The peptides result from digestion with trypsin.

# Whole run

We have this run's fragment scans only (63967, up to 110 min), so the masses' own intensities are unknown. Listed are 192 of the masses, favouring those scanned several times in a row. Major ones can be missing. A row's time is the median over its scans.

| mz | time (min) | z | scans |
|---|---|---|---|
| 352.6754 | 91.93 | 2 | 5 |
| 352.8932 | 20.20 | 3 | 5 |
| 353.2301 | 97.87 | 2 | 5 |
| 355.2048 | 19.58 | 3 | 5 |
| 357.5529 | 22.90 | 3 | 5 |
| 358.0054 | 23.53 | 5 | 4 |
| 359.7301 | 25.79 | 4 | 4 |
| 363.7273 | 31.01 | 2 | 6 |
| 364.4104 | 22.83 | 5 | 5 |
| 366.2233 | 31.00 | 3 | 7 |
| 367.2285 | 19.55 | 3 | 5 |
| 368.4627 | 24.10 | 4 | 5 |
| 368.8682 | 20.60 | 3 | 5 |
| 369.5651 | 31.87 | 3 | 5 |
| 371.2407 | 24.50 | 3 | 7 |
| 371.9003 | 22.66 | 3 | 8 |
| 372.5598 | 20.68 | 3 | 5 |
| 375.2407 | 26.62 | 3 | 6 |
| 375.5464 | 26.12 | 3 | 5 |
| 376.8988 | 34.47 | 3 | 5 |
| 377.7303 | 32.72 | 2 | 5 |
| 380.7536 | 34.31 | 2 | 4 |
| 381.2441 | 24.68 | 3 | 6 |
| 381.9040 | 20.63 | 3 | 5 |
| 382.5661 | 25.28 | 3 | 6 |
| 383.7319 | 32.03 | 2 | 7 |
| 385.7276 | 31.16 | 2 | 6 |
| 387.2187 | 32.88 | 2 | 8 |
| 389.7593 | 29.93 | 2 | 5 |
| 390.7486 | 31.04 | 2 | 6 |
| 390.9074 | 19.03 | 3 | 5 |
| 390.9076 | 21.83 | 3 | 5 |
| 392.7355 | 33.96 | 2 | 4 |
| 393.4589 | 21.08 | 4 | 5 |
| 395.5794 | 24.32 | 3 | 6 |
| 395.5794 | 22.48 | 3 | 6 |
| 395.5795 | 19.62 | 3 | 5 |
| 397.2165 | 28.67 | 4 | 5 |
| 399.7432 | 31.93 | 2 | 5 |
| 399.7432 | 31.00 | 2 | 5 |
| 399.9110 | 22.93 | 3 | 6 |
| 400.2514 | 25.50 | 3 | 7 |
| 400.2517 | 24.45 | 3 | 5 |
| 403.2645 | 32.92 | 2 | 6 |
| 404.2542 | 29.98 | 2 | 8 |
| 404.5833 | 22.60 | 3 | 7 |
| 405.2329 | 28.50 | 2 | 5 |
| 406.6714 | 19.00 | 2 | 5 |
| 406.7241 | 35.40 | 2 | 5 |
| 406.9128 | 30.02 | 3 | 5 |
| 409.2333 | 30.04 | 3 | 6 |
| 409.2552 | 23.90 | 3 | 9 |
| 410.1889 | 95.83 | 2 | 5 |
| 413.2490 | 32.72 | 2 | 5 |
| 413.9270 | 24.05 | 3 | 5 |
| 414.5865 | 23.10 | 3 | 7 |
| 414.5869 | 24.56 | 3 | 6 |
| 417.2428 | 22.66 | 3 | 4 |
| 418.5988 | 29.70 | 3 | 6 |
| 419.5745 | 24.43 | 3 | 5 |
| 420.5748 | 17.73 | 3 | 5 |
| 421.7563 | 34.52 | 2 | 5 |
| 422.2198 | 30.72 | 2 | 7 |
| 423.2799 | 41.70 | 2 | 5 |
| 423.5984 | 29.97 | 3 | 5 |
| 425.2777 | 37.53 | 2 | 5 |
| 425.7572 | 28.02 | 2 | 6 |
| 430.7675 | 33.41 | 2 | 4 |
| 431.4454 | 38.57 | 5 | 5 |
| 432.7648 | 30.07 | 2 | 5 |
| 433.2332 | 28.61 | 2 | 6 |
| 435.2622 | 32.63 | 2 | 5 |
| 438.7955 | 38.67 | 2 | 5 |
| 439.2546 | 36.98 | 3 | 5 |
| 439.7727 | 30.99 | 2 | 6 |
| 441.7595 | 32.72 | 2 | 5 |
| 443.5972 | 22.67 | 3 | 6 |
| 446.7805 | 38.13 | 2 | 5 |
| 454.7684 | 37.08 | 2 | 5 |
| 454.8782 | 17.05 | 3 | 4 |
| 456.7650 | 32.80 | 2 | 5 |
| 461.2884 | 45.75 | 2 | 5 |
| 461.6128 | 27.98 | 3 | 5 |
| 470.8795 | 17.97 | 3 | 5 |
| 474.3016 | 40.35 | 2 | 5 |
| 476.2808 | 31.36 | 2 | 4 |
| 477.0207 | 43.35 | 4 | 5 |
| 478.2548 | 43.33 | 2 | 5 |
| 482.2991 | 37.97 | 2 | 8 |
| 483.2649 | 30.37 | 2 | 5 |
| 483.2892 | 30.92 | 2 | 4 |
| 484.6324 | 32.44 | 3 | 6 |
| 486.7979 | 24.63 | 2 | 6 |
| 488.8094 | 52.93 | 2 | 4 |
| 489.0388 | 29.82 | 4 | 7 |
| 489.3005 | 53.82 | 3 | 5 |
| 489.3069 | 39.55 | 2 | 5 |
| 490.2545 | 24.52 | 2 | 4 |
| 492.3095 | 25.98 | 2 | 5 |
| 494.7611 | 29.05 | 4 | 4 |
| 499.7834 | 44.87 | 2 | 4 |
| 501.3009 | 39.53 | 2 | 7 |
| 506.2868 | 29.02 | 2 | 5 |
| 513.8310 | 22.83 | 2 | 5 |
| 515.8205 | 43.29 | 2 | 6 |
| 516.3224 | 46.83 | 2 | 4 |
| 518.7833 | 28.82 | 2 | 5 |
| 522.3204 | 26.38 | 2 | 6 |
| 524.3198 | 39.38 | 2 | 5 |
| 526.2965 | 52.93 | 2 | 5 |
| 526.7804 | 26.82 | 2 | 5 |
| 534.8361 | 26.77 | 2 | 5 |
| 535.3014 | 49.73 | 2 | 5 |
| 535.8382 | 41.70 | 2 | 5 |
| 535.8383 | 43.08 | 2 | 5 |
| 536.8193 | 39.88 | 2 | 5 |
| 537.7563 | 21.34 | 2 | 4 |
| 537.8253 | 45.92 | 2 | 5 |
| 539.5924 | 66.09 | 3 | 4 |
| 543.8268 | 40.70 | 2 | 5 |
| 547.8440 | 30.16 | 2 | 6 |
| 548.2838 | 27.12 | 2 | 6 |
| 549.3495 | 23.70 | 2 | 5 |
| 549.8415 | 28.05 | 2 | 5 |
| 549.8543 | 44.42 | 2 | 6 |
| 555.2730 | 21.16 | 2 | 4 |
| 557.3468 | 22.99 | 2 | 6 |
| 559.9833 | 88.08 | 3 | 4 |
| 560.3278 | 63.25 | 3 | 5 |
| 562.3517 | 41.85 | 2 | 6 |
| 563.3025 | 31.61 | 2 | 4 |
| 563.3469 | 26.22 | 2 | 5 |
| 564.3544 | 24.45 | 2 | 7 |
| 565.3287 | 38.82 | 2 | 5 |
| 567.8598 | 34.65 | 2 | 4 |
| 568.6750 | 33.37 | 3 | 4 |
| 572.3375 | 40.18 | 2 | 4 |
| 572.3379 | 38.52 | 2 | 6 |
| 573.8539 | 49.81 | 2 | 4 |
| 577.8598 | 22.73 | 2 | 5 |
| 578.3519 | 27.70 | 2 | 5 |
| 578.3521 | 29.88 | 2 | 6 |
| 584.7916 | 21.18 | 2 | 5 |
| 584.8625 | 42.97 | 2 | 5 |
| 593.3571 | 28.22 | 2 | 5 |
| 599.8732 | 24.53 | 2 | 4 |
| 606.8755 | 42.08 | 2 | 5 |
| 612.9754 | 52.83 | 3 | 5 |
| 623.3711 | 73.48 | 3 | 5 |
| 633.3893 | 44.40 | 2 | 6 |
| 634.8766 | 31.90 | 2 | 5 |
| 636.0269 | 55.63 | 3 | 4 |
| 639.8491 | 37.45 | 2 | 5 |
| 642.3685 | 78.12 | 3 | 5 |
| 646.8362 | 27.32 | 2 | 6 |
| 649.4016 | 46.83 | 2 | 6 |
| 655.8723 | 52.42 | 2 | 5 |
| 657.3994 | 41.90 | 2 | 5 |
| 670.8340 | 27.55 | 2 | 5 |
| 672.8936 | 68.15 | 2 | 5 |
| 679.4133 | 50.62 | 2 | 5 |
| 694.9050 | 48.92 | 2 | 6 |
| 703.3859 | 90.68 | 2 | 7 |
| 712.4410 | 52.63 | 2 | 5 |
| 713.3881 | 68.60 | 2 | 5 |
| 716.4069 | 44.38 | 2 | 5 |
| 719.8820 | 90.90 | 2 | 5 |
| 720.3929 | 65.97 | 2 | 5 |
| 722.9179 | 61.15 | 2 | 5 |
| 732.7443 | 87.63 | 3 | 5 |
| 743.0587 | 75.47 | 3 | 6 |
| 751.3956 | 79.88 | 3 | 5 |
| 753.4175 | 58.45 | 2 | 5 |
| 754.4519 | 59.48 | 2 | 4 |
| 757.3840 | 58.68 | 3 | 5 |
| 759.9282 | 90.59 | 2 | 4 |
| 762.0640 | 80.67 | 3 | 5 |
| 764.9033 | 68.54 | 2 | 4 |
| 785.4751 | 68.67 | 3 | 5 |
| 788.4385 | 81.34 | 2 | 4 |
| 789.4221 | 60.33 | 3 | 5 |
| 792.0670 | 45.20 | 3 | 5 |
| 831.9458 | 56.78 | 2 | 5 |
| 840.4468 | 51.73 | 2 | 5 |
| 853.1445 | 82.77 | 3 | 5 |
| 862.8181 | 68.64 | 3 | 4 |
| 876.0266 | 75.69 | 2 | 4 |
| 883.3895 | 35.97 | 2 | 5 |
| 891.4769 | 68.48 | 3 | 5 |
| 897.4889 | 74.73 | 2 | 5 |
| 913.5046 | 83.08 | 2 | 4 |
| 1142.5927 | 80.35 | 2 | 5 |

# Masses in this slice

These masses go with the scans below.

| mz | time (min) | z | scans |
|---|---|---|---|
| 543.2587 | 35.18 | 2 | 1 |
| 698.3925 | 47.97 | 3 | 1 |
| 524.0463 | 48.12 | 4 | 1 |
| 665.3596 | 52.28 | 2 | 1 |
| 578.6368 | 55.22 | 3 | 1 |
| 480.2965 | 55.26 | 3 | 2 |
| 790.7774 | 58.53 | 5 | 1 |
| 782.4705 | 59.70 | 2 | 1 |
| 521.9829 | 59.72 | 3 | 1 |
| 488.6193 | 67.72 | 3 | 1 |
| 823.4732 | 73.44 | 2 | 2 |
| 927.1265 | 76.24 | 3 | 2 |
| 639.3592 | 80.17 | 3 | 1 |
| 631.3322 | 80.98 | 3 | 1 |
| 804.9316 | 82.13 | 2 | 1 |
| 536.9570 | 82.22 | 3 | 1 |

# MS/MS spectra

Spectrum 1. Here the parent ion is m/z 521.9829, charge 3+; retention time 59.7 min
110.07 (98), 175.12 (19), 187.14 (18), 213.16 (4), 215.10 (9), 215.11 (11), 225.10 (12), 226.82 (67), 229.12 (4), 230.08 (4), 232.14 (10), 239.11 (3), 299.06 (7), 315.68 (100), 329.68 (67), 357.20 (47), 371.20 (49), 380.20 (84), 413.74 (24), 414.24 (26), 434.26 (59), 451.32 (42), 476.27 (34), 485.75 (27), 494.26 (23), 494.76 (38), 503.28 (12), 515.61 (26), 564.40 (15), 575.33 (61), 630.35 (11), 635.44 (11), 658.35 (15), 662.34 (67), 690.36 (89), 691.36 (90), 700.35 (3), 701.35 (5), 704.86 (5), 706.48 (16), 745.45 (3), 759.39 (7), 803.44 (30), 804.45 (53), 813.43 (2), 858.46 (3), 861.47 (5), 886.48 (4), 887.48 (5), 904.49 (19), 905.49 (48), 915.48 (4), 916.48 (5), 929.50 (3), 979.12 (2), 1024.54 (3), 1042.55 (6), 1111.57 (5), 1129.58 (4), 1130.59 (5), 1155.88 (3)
First choice: (+304.21)-QNDPVAALK(+304.21) (prob. 90%)
Peak identities: 451.32 (y1), 564.40 (y2), 635.44 (y3), 706.48 (y4), 662.34 (b3), 759.39 (b4), 858.46 (b5), 929.50 (b6)
Apparently also in the isolation window: (+304.21)-ESHTIDVLMGR [z=3] - 175.12 (y1), 232.14 (y2), 476.27 (y4), 575.33 (y5), 658.35 (b3), 690.36 (y6), 803.44 (y7), 904.49 (y8)

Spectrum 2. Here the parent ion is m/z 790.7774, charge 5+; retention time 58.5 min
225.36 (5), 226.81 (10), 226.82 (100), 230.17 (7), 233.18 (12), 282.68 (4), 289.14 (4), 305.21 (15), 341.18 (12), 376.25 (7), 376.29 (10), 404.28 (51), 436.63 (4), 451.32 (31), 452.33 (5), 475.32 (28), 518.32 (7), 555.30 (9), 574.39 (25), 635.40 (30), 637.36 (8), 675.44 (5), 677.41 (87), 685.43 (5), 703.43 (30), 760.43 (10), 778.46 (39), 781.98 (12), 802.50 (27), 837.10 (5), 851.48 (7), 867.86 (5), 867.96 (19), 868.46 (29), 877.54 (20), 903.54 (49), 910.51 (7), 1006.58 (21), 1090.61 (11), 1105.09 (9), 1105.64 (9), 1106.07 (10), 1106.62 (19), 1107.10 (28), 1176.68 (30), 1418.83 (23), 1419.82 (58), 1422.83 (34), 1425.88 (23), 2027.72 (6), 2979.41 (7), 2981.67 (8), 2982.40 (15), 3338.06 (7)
First choice: none found
Some peaks fit a peptide that may have been co-isolated: (+304.21)-VAVEVTPEK(+304.21) [z=2] - 451.32 (y1), 475.32 (b2), 574.39 (b3), 677.41 (y3), 703.43 (b4), 778.46 (y4), 802.50 (b5), 877.54 (y5), 903.54 (b6), 1006.58 (y6), 1105.64 (y7), 1176.68 (y8)

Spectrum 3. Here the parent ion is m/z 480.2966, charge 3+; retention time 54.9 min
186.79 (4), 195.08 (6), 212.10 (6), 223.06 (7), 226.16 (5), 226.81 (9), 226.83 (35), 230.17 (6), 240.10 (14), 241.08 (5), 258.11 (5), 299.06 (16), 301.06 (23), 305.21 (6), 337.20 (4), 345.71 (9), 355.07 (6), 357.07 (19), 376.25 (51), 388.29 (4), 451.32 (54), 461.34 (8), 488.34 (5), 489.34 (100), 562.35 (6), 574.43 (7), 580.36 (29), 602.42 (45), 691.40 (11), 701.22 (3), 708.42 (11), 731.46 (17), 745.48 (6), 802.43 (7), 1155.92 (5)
First choice: (+304.21)-ALIEQEK(+304.21) (prob. 98%)
Peak identities: 451.32 (y1), 226.16 (y1++), 580.36 (y2), 708.42 (y3), 376.25 (b1), 489.34 (b2), 602.42 (b3), 731.46 (b4), 562.35 (y2-H2O), 691.40 (y3-NH3), 345.71 (y3-H2O++), 461.34 (a2), 574.43 (a3), 240.10 (int EQ-H2O), 258.11 (int EQ), 305.21 (tag ion)

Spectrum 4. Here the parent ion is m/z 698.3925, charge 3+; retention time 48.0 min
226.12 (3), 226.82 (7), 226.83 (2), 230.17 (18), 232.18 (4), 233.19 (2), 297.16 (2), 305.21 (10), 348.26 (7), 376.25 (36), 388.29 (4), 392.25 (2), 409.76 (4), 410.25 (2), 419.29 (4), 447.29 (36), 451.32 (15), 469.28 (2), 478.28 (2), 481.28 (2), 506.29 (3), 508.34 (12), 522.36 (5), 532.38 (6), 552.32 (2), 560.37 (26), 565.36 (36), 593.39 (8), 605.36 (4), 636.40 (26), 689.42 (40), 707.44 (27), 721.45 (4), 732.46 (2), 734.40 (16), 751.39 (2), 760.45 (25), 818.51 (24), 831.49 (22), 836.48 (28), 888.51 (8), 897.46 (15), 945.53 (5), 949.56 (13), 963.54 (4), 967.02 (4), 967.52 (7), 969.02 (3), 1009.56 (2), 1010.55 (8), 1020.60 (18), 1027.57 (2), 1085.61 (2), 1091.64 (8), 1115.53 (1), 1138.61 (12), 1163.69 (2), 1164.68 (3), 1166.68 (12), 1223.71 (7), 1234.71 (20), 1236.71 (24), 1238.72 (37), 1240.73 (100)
First choice: (+304.21)-SGGVEYIQHPQAAK(+304.21) (prob. 99%)
Peak identities: 451.32 (y1), 522.36 (y2), 593.39 (y3), 721.45 (y4), 818.51 (y5), 409.76 (y5++), 478.28 (y6++), 392.25 (b1), 506.29 (b3), 605.36 (b4), 734.40 (b5), 897.46 (b6), 1010.55 (b7), 1138.61 (b8), 305.21 (tag ion)
Apparently also in the isolation window: (+304.21)-AAIEAAGGK(+304.21) [z=2] - 447.29 (b2), 508.34 (y2), 560.37 (b3), 565.36 (y3), 636.40 (y4), 689.42 (b4), 707.44 (y5), 760.45 (b5), 831.49 (b6), 836.48 (y6), 888.51 (b7), 945.53 (b8), 949.56 (y7), 1020.60 (y8)

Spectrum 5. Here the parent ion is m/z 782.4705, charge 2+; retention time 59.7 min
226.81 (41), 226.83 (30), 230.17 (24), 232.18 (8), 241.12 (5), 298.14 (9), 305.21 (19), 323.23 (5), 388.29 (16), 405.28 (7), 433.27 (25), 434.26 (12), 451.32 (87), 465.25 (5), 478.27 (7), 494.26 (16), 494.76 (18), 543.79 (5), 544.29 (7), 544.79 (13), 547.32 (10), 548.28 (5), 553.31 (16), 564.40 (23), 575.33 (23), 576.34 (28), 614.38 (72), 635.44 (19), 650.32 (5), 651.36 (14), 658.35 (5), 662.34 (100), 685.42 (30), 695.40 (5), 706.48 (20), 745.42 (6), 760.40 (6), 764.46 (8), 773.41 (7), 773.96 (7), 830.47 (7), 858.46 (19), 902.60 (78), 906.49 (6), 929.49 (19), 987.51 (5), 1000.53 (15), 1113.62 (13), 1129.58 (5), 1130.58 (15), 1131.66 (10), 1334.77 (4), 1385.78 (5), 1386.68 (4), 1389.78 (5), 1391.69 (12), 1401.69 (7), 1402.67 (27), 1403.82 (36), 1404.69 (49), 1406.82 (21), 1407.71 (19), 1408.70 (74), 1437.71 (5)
The same neutral mass as scan 1, in a different charge state and at about the same time. Recurring here: scan 1's b3, b5, b6, y1, y2, y3 and y4.
First choice: (+304.21)-QNDPVAALK(+304.21) (prob. 99%)
Peak identities: 451.32 (y1), 564.40 (y2), 635.44 (y3), 706.48 (y4), 902.60 (y6), 1131.66 (y8), 433.27 (b1), 547.32 (b2), 662.34 (b3), 858.46 (b5), 929.49 (b6), 1000.53 (b7), 1113.62 (b8), 405.28 (a1), 830.47 (a5), 773.96 (precursor-NH3++), 305.21 (tag ion)

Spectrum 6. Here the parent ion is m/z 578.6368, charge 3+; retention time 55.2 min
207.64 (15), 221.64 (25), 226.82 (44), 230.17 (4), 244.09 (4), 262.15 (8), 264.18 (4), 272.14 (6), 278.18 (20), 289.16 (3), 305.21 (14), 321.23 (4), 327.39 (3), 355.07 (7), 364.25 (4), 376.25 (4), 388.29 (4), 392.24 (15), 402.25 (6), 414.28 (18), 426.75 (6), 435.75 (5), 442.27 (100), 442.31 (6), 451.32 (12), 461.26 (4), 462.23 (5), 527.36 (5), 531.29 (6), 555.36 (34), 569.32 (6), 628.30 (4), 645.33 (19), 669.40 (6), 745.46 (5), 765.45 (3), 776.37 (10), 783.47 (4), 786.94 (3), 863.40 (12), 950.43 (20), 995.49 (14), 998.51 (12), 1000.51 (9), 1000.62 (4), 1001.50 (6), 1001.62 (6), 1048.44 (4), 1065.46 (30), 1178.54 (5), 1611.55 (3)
First choice: (+304.21)-HLIDSSMNELNR picked at isotope +1 (prob. 99%)
Peak identities: 289.16 (y2), 402.25 (y3), 531.29 (y4), 645.33 (y5), 776.37 (y6), 863.40 (y7), 950.43 (y8), 1065.46 (y9), 1178.54 (y10), 442.27 (b1), 221.64 (b1++), 555.36 (b2), 278.18 (b2++), 783.47 (b4), 392.24 (b4++), 435.75 (b5++), 272.14 (y2-NH3), 628.30 (y5-NH3), 1048.44 (y9-NH3), 426.75 (b5-H2O++), 414.28 (a1), 527.36 (a2), 244.09 (int NE), 305.21 (tag ion)

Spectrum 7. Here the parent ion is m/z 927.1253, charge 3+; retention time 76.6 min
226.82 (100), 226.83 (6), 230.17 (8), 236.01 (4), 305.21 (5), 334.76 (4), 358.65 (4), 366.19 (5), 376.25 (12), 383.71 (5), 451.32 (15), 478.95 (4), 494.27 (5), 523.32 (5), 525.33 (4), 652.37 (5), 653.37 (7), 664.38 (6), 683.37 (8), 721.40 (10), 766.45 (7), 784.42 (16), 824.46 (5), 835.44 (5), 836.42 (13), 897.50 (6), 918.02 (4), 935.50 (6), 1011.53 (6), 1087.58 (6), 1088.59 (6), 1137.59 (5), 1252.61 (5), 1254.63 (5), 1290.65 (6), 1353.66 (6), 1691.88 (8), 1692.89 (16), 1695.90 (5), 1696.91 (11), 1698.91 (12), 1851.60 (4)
First choice: (+304.21)-GSSFTLNAGDTATDTTVN(+0.98)GGLFTAR (prob. 98%)
Peak identities: 494.27 (y4), 664.38 (y6), 721.40 (y7), 836.42 (y8), 935.50 (y9), 1137.59 (y11), 1252.61 (y12), 1353.66 (y13), 683.37 (b4), 784.42 (b5), 897.50 (b6), 1011.53 (b7), 1254.63 (b10), 305.21 (tag ion)

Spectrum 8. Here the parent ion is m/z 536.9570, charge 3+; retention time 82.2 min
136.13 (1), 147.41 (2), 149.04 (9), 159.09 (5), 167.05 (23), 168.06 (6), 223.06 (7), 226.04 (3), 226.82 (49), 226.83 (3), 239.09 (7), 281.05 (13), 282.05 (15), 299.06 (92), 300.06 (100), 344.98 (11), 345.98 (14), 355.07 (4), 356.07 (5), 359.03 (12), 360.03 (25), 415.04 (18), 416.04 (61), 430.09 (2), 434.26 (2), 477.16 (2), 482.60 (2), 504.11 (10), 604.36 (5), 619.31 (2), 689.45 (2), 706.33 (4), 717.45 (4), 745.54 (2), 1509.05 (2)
First choice: (+304.21)-ELGLWSELSDR (prob. 90%)
Peak identities: 619.31 (y5), 706.33 (y6), 434.26 (b1), 604.36 (b3), 717.45 (b4), 689.45 (a4), 159.09 (imm(W))

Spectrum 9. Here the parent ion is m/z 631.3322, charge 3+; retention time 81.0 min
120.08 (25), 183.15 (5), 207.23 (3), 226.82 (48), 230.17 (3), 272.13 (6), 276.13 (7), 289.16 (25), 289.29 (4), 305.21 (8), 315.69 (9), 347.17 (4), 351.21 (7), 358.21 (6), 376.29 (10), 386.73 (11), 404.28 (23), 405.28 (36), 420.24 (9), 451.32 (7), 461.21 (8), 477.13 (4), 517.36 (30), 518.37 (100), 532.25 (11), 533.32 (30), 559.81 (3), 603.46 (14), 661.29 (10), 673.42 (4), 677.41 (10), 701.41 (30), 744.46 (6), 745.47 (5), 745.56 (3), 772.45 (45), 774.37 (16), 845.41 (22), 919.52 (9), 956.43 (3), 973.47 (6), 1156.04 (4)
First choice: (+304.21)-DLPAAFQALEAGDNR (prob. 99%)
Peak identities: 289.16 (y2), 461.21 (y4), 532.25 (y5), 661.29 (y6), 774.37 (y7), 845.41 (y8), 973.47 (y9), 420.24 (b1), 533.32 (b2), 701.41 (b4), 772.45 (b5), 919.52 (b6), 272.13 (y2-NH3), 956.43 (y9-NH3), 673.42 (a4), 744.46 (a5), 276.13 (int FQ), 347.17 (int AFQ), 120.08 (imm(F)), 305.21 (tag ion)

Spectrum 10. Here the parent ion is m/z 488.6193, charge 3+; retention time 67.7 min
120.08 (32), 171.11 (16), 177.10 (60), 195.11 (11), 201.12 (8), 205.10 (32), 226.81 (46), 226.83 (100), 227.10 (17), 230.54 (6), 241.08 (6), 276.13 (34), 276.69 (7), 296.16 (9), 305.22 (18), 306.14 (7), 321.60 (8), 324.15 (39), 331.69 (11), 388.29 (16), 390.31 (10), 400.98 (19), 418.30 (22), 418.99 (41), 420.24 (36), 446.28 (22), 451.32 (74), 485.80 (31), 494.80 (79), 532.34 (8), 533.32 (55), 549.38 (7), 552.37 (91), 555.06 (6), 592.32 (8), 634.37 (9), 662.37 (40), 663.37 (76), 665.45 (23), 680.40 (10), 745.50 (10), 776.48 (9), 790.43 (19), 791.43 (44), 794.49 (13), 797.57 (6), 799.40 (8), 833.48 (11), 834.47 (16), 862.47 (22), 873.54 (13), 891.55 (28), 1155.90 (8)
First choice: GFAVTPPELTK(+304.21) (prob. 99%)
Peak identities: 451.32 (y1), 552.37 (y2), 276.69 (y2++), 665.45 (y3), 794.49 (y4), 891.55 (y5), 446.28 (y5++), 494.80 (y6++), 205.10 (b2), 276.13 (b3), 799.40 (b8), 776.48 (y4-H2O), 873.54 (y5-H2O), 485.80 (y6-H2O++), 177.10 (a2), 171.11 (int AV), 195.11 (int PP), 201.12 (int VT), 227.10 (int PE), 296.16 (int TPP), 306.14 (int PPE-H2O), 324.15 (int PPE), 120.08 (imm(F)), 305.22 (tag ion)

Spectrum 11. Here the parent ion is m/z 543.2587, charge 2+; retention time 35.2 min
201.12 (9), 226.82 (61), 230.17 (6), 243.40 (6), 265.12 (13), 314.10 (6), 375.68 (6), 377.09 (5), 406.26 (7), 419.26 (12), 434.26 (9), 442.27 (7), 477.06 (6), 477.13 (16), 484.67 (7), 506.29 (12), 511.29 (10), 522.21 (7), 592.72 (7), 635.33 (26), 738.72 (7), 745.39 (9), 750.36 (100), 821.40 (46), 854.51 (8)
First choice: (+304.21)-GGSEDAM(+15.99)V (prob. 85%)
Peak identities: 265.12 (y2), 419.26 (b2), 506.29 (b3), 635.33 (b4), 750.36 (b5), 821.40 (b6), 201.12 (y2-CH4SO)

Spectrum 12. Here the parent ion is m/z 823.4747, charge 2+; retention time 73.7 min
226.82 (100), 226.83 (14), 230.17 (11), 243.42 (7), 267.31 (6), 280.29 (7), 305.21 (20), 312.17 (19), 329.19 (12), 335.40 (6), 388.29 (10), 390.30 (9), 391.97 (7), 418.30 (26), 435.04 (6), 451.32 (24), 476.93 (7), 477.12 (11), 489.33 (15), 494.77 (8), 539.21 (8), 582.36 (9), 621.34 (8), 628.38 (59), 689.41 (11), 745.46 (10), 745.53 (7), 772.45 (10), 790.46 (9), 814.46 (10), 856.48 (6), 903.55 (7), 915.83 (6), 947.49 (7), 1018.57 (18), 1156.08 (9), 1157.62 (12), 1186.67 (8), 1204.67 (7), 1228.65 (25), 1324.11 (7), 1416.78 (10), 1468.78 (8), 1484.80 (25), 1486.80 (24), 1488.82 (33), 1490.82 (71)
First choice: (+304.21)-LAAETIDVSLPGR (prob. 99%)
Peak identities: 329.19 (y3), 628.38 (y6), 856.48 (y8), 1157.62 (y11), 1228.65 (y12), 418.30 (b1), 489.33 (b2), 689.41 (b4), 790.46 (b5), 903.55 (b6), 1018.57 (b7), 1204.67 (b9), 312.17 (y3-NH3), 772.45 (b5-H2O), 1186.67 (b9-H2O), 390.30 (a1), 814.46 (precursor-H2O++), 305.21 (tag ion)

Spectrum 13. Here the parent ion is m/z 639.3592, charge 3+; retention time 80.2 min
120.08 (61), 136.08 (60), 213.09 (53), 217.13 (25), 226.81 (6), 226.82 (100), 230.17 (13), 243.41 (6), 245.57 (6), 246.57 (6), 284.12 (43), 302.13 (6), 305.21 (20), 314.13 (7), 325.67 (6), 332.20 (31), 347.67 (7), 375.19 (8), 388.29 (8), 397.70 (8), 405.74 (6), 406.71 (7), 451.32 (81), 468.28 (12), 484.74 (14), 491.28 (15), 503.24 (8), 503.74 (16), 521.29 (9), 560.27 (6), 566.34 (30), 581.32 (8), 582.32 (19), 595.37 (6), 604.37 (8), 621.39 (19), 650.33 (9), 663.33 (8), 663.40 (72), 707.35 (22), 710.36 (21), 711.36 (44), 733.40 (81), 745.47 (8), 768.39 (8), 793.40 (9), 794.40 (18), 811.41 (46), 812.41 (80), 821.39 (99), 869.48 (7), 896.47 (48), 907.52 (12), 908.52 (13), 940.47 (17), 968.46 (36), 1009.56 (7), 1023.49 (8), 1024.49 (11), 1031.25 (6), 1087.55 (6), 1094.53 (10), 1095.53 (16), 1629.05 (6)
First choice: (+304.21)-GQ(+0.98)IEYIPFPDK(+304.21) (prob. 98%)
Peak identities: 451.32 (y1), 566.34 (y2), 663.40 (y3), 332.20 (y3++), 405.74 (y4++), 907.52 (y5), 491.28 (b2), 604.37 (b3), 733.40 (b4), 896.47 (b5), 120.08 (imm(F)), 136.08 (imm(Y)), 305.21 (tag ion), 908.52 (y5 M+1)

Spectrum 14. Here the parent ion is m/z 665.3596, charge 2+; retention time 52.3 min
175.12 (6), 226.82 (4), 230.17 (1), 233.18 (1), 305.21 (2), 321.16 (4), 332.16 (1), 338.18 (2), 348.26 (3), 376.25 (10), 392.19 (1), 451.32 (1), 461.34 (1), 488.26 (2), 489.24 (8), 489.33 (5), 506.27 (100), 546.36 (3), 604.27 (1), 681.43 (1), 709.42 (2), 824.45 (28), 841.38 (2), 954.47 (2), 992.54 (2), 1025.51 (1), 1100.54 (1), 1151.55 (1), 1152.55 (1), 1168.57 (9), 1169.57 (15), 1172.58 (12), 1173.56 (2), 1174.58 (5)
First choice: (+304.21)-AIGYDPAYR (prob. 99%)
Peak identities: 175.12 (y1), 338.18 (y2), 506.27 (y4), 841.38 (y7), 954.47 (y8), 376.25 (b1), 489.33 (b2), 546.36 (b3), 709.42 (b4), 824.45 (b5), 992.54 (b7), 321.16 (y2-NH3), 392.19 (y3-NH3), 488.26 (y4-H2O), 489.24 (y4-NH3), 604.27 (y5-NH3), 348.26 (a1), 461.34 (a2), 681.43 (a4), 332.16 (int PAY), 305.21 (tag ion)

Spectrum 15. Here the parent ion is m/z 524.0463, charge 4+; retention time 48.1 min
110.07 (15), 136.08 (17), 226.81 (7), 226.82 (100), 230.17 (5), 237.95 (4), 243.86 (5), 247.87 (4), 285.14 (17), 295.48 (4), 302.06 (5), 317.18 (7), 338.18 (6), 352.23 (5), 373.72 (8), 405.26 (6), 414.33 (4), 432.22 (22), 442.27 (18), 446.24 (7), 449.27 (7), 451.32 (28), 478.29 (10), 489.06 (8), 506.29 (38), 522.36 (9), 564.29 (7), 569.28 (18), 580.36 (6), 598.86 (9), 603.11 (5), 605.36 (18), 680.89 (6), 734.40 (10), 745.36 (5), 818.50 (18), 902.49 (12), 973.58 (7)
The same neutral mass as scan 4, in a different charge state and at about the same time. Recurring here: that scan's b3, b4, b5, y1, y2, y5 and y6++.
First choice: (+304.21)-SGGVEYIQHPQAAK(+304.21) (prob. 99%)
Peak identities: 451.32 (y1), 522.36 (y2), 818.50 (y5), 478.29 (y6++), 598.86 (y8++), 449.27 (b2), 506.29 (b3), 605.36 (b4), 734.40 (b5), 110.07 (imm(H)), 136.08 (imm(Y))

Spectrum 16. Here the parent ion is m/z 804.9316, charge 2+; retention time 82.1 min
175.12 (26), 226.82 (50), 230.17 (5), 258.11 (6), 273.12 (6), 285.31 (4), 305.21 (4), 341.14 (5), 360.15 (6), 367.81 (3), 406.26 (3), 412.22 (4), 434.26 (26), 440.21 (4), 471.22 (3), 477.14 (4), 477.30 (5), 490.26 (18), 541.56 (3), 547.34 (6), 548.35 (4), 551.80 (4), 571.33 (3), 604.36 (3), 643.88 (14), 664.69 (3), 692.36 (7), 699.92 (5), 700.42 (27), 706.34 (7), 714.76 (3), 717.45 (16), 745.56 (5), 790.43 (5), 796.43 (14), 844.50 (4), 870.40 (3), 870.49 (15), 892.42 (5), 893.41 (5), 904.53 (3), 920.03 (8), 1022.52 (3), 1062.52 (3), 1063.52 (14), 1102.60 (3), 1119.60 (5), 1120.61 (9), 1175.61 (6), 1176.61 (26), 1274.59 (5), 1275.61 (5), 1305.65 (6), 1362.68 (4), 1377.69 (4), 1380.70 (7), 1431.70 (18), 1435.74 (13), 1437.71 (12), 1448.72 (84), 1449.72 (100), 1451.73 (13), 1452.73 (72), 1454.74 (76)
The same neutral mass as scan 8, in a different charge state and at about the same time. Recurring here: that scan's b1, b3, b4 and y6.
First choice: (+304.21)-ELGLWSELSDR (prob. 99%)
Peak identities: 175.12 (y1), 490.26 (y4), 706.34 (y6), 892.42 (y7), 1062.52 (y9), 1175.61 (y10), 434.26 (b1), 547.34 (b2), 604.36 (b3), 717.45 (b4), 1119.60 (b7), 273.12 (y2-NH3), 360.15 (y3-NH3), 406.26 (a1), 305.21 (tag ion)

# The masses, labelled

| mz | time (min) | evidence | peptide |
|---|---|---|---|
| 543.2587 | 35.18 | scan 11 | (+304.21)-GGSEDAM(+15.99)V |
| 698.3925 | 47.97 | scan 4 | (+304.21)-SGGVEYIQHPQAAK(+304.21) |
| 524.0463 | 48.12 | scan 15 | (+304.21)-SGGVEYIQHPQAAK(+304.21) |
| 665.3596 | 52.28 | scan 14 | (+304.21)-AIGYDPAYR |
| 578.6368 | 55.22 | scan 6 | (+304.21)-HLIDSSMNELNR picked at isotope +1 |
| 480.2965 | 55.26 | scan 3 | (+304.21)-ALIEQEK(+304.21) |
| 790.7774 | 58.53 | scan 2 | unknown |
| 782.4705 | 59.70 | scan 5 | (+304.21)-QNDPVAALK(+304.21) |
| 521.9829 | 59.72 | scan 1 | (+304.21)-QNDPVAALK(+304.21) |
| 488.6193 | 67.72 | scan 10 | GFAVTPPELTK(+304.21) |
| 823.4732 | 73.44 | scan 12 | (+304.21)-LAAETIDVSLPGR |
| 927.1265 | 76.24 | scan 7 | (+304.21)-GSSFTLNAGDTATDTTVN(+0.98)GGLFTAR |
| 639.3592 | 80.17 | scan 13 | (+304.21)-GQ(+0.98)IEYIPFPDK(+304.21) |
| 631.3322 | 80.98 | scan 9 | (+304.21)-DLPAAFQALEAGDNR |
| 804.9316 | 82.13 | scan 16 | (+304.21)-ELGLWSELSDR |
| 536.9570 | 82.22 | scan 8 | (+304.21)-ELGLWSELSDR |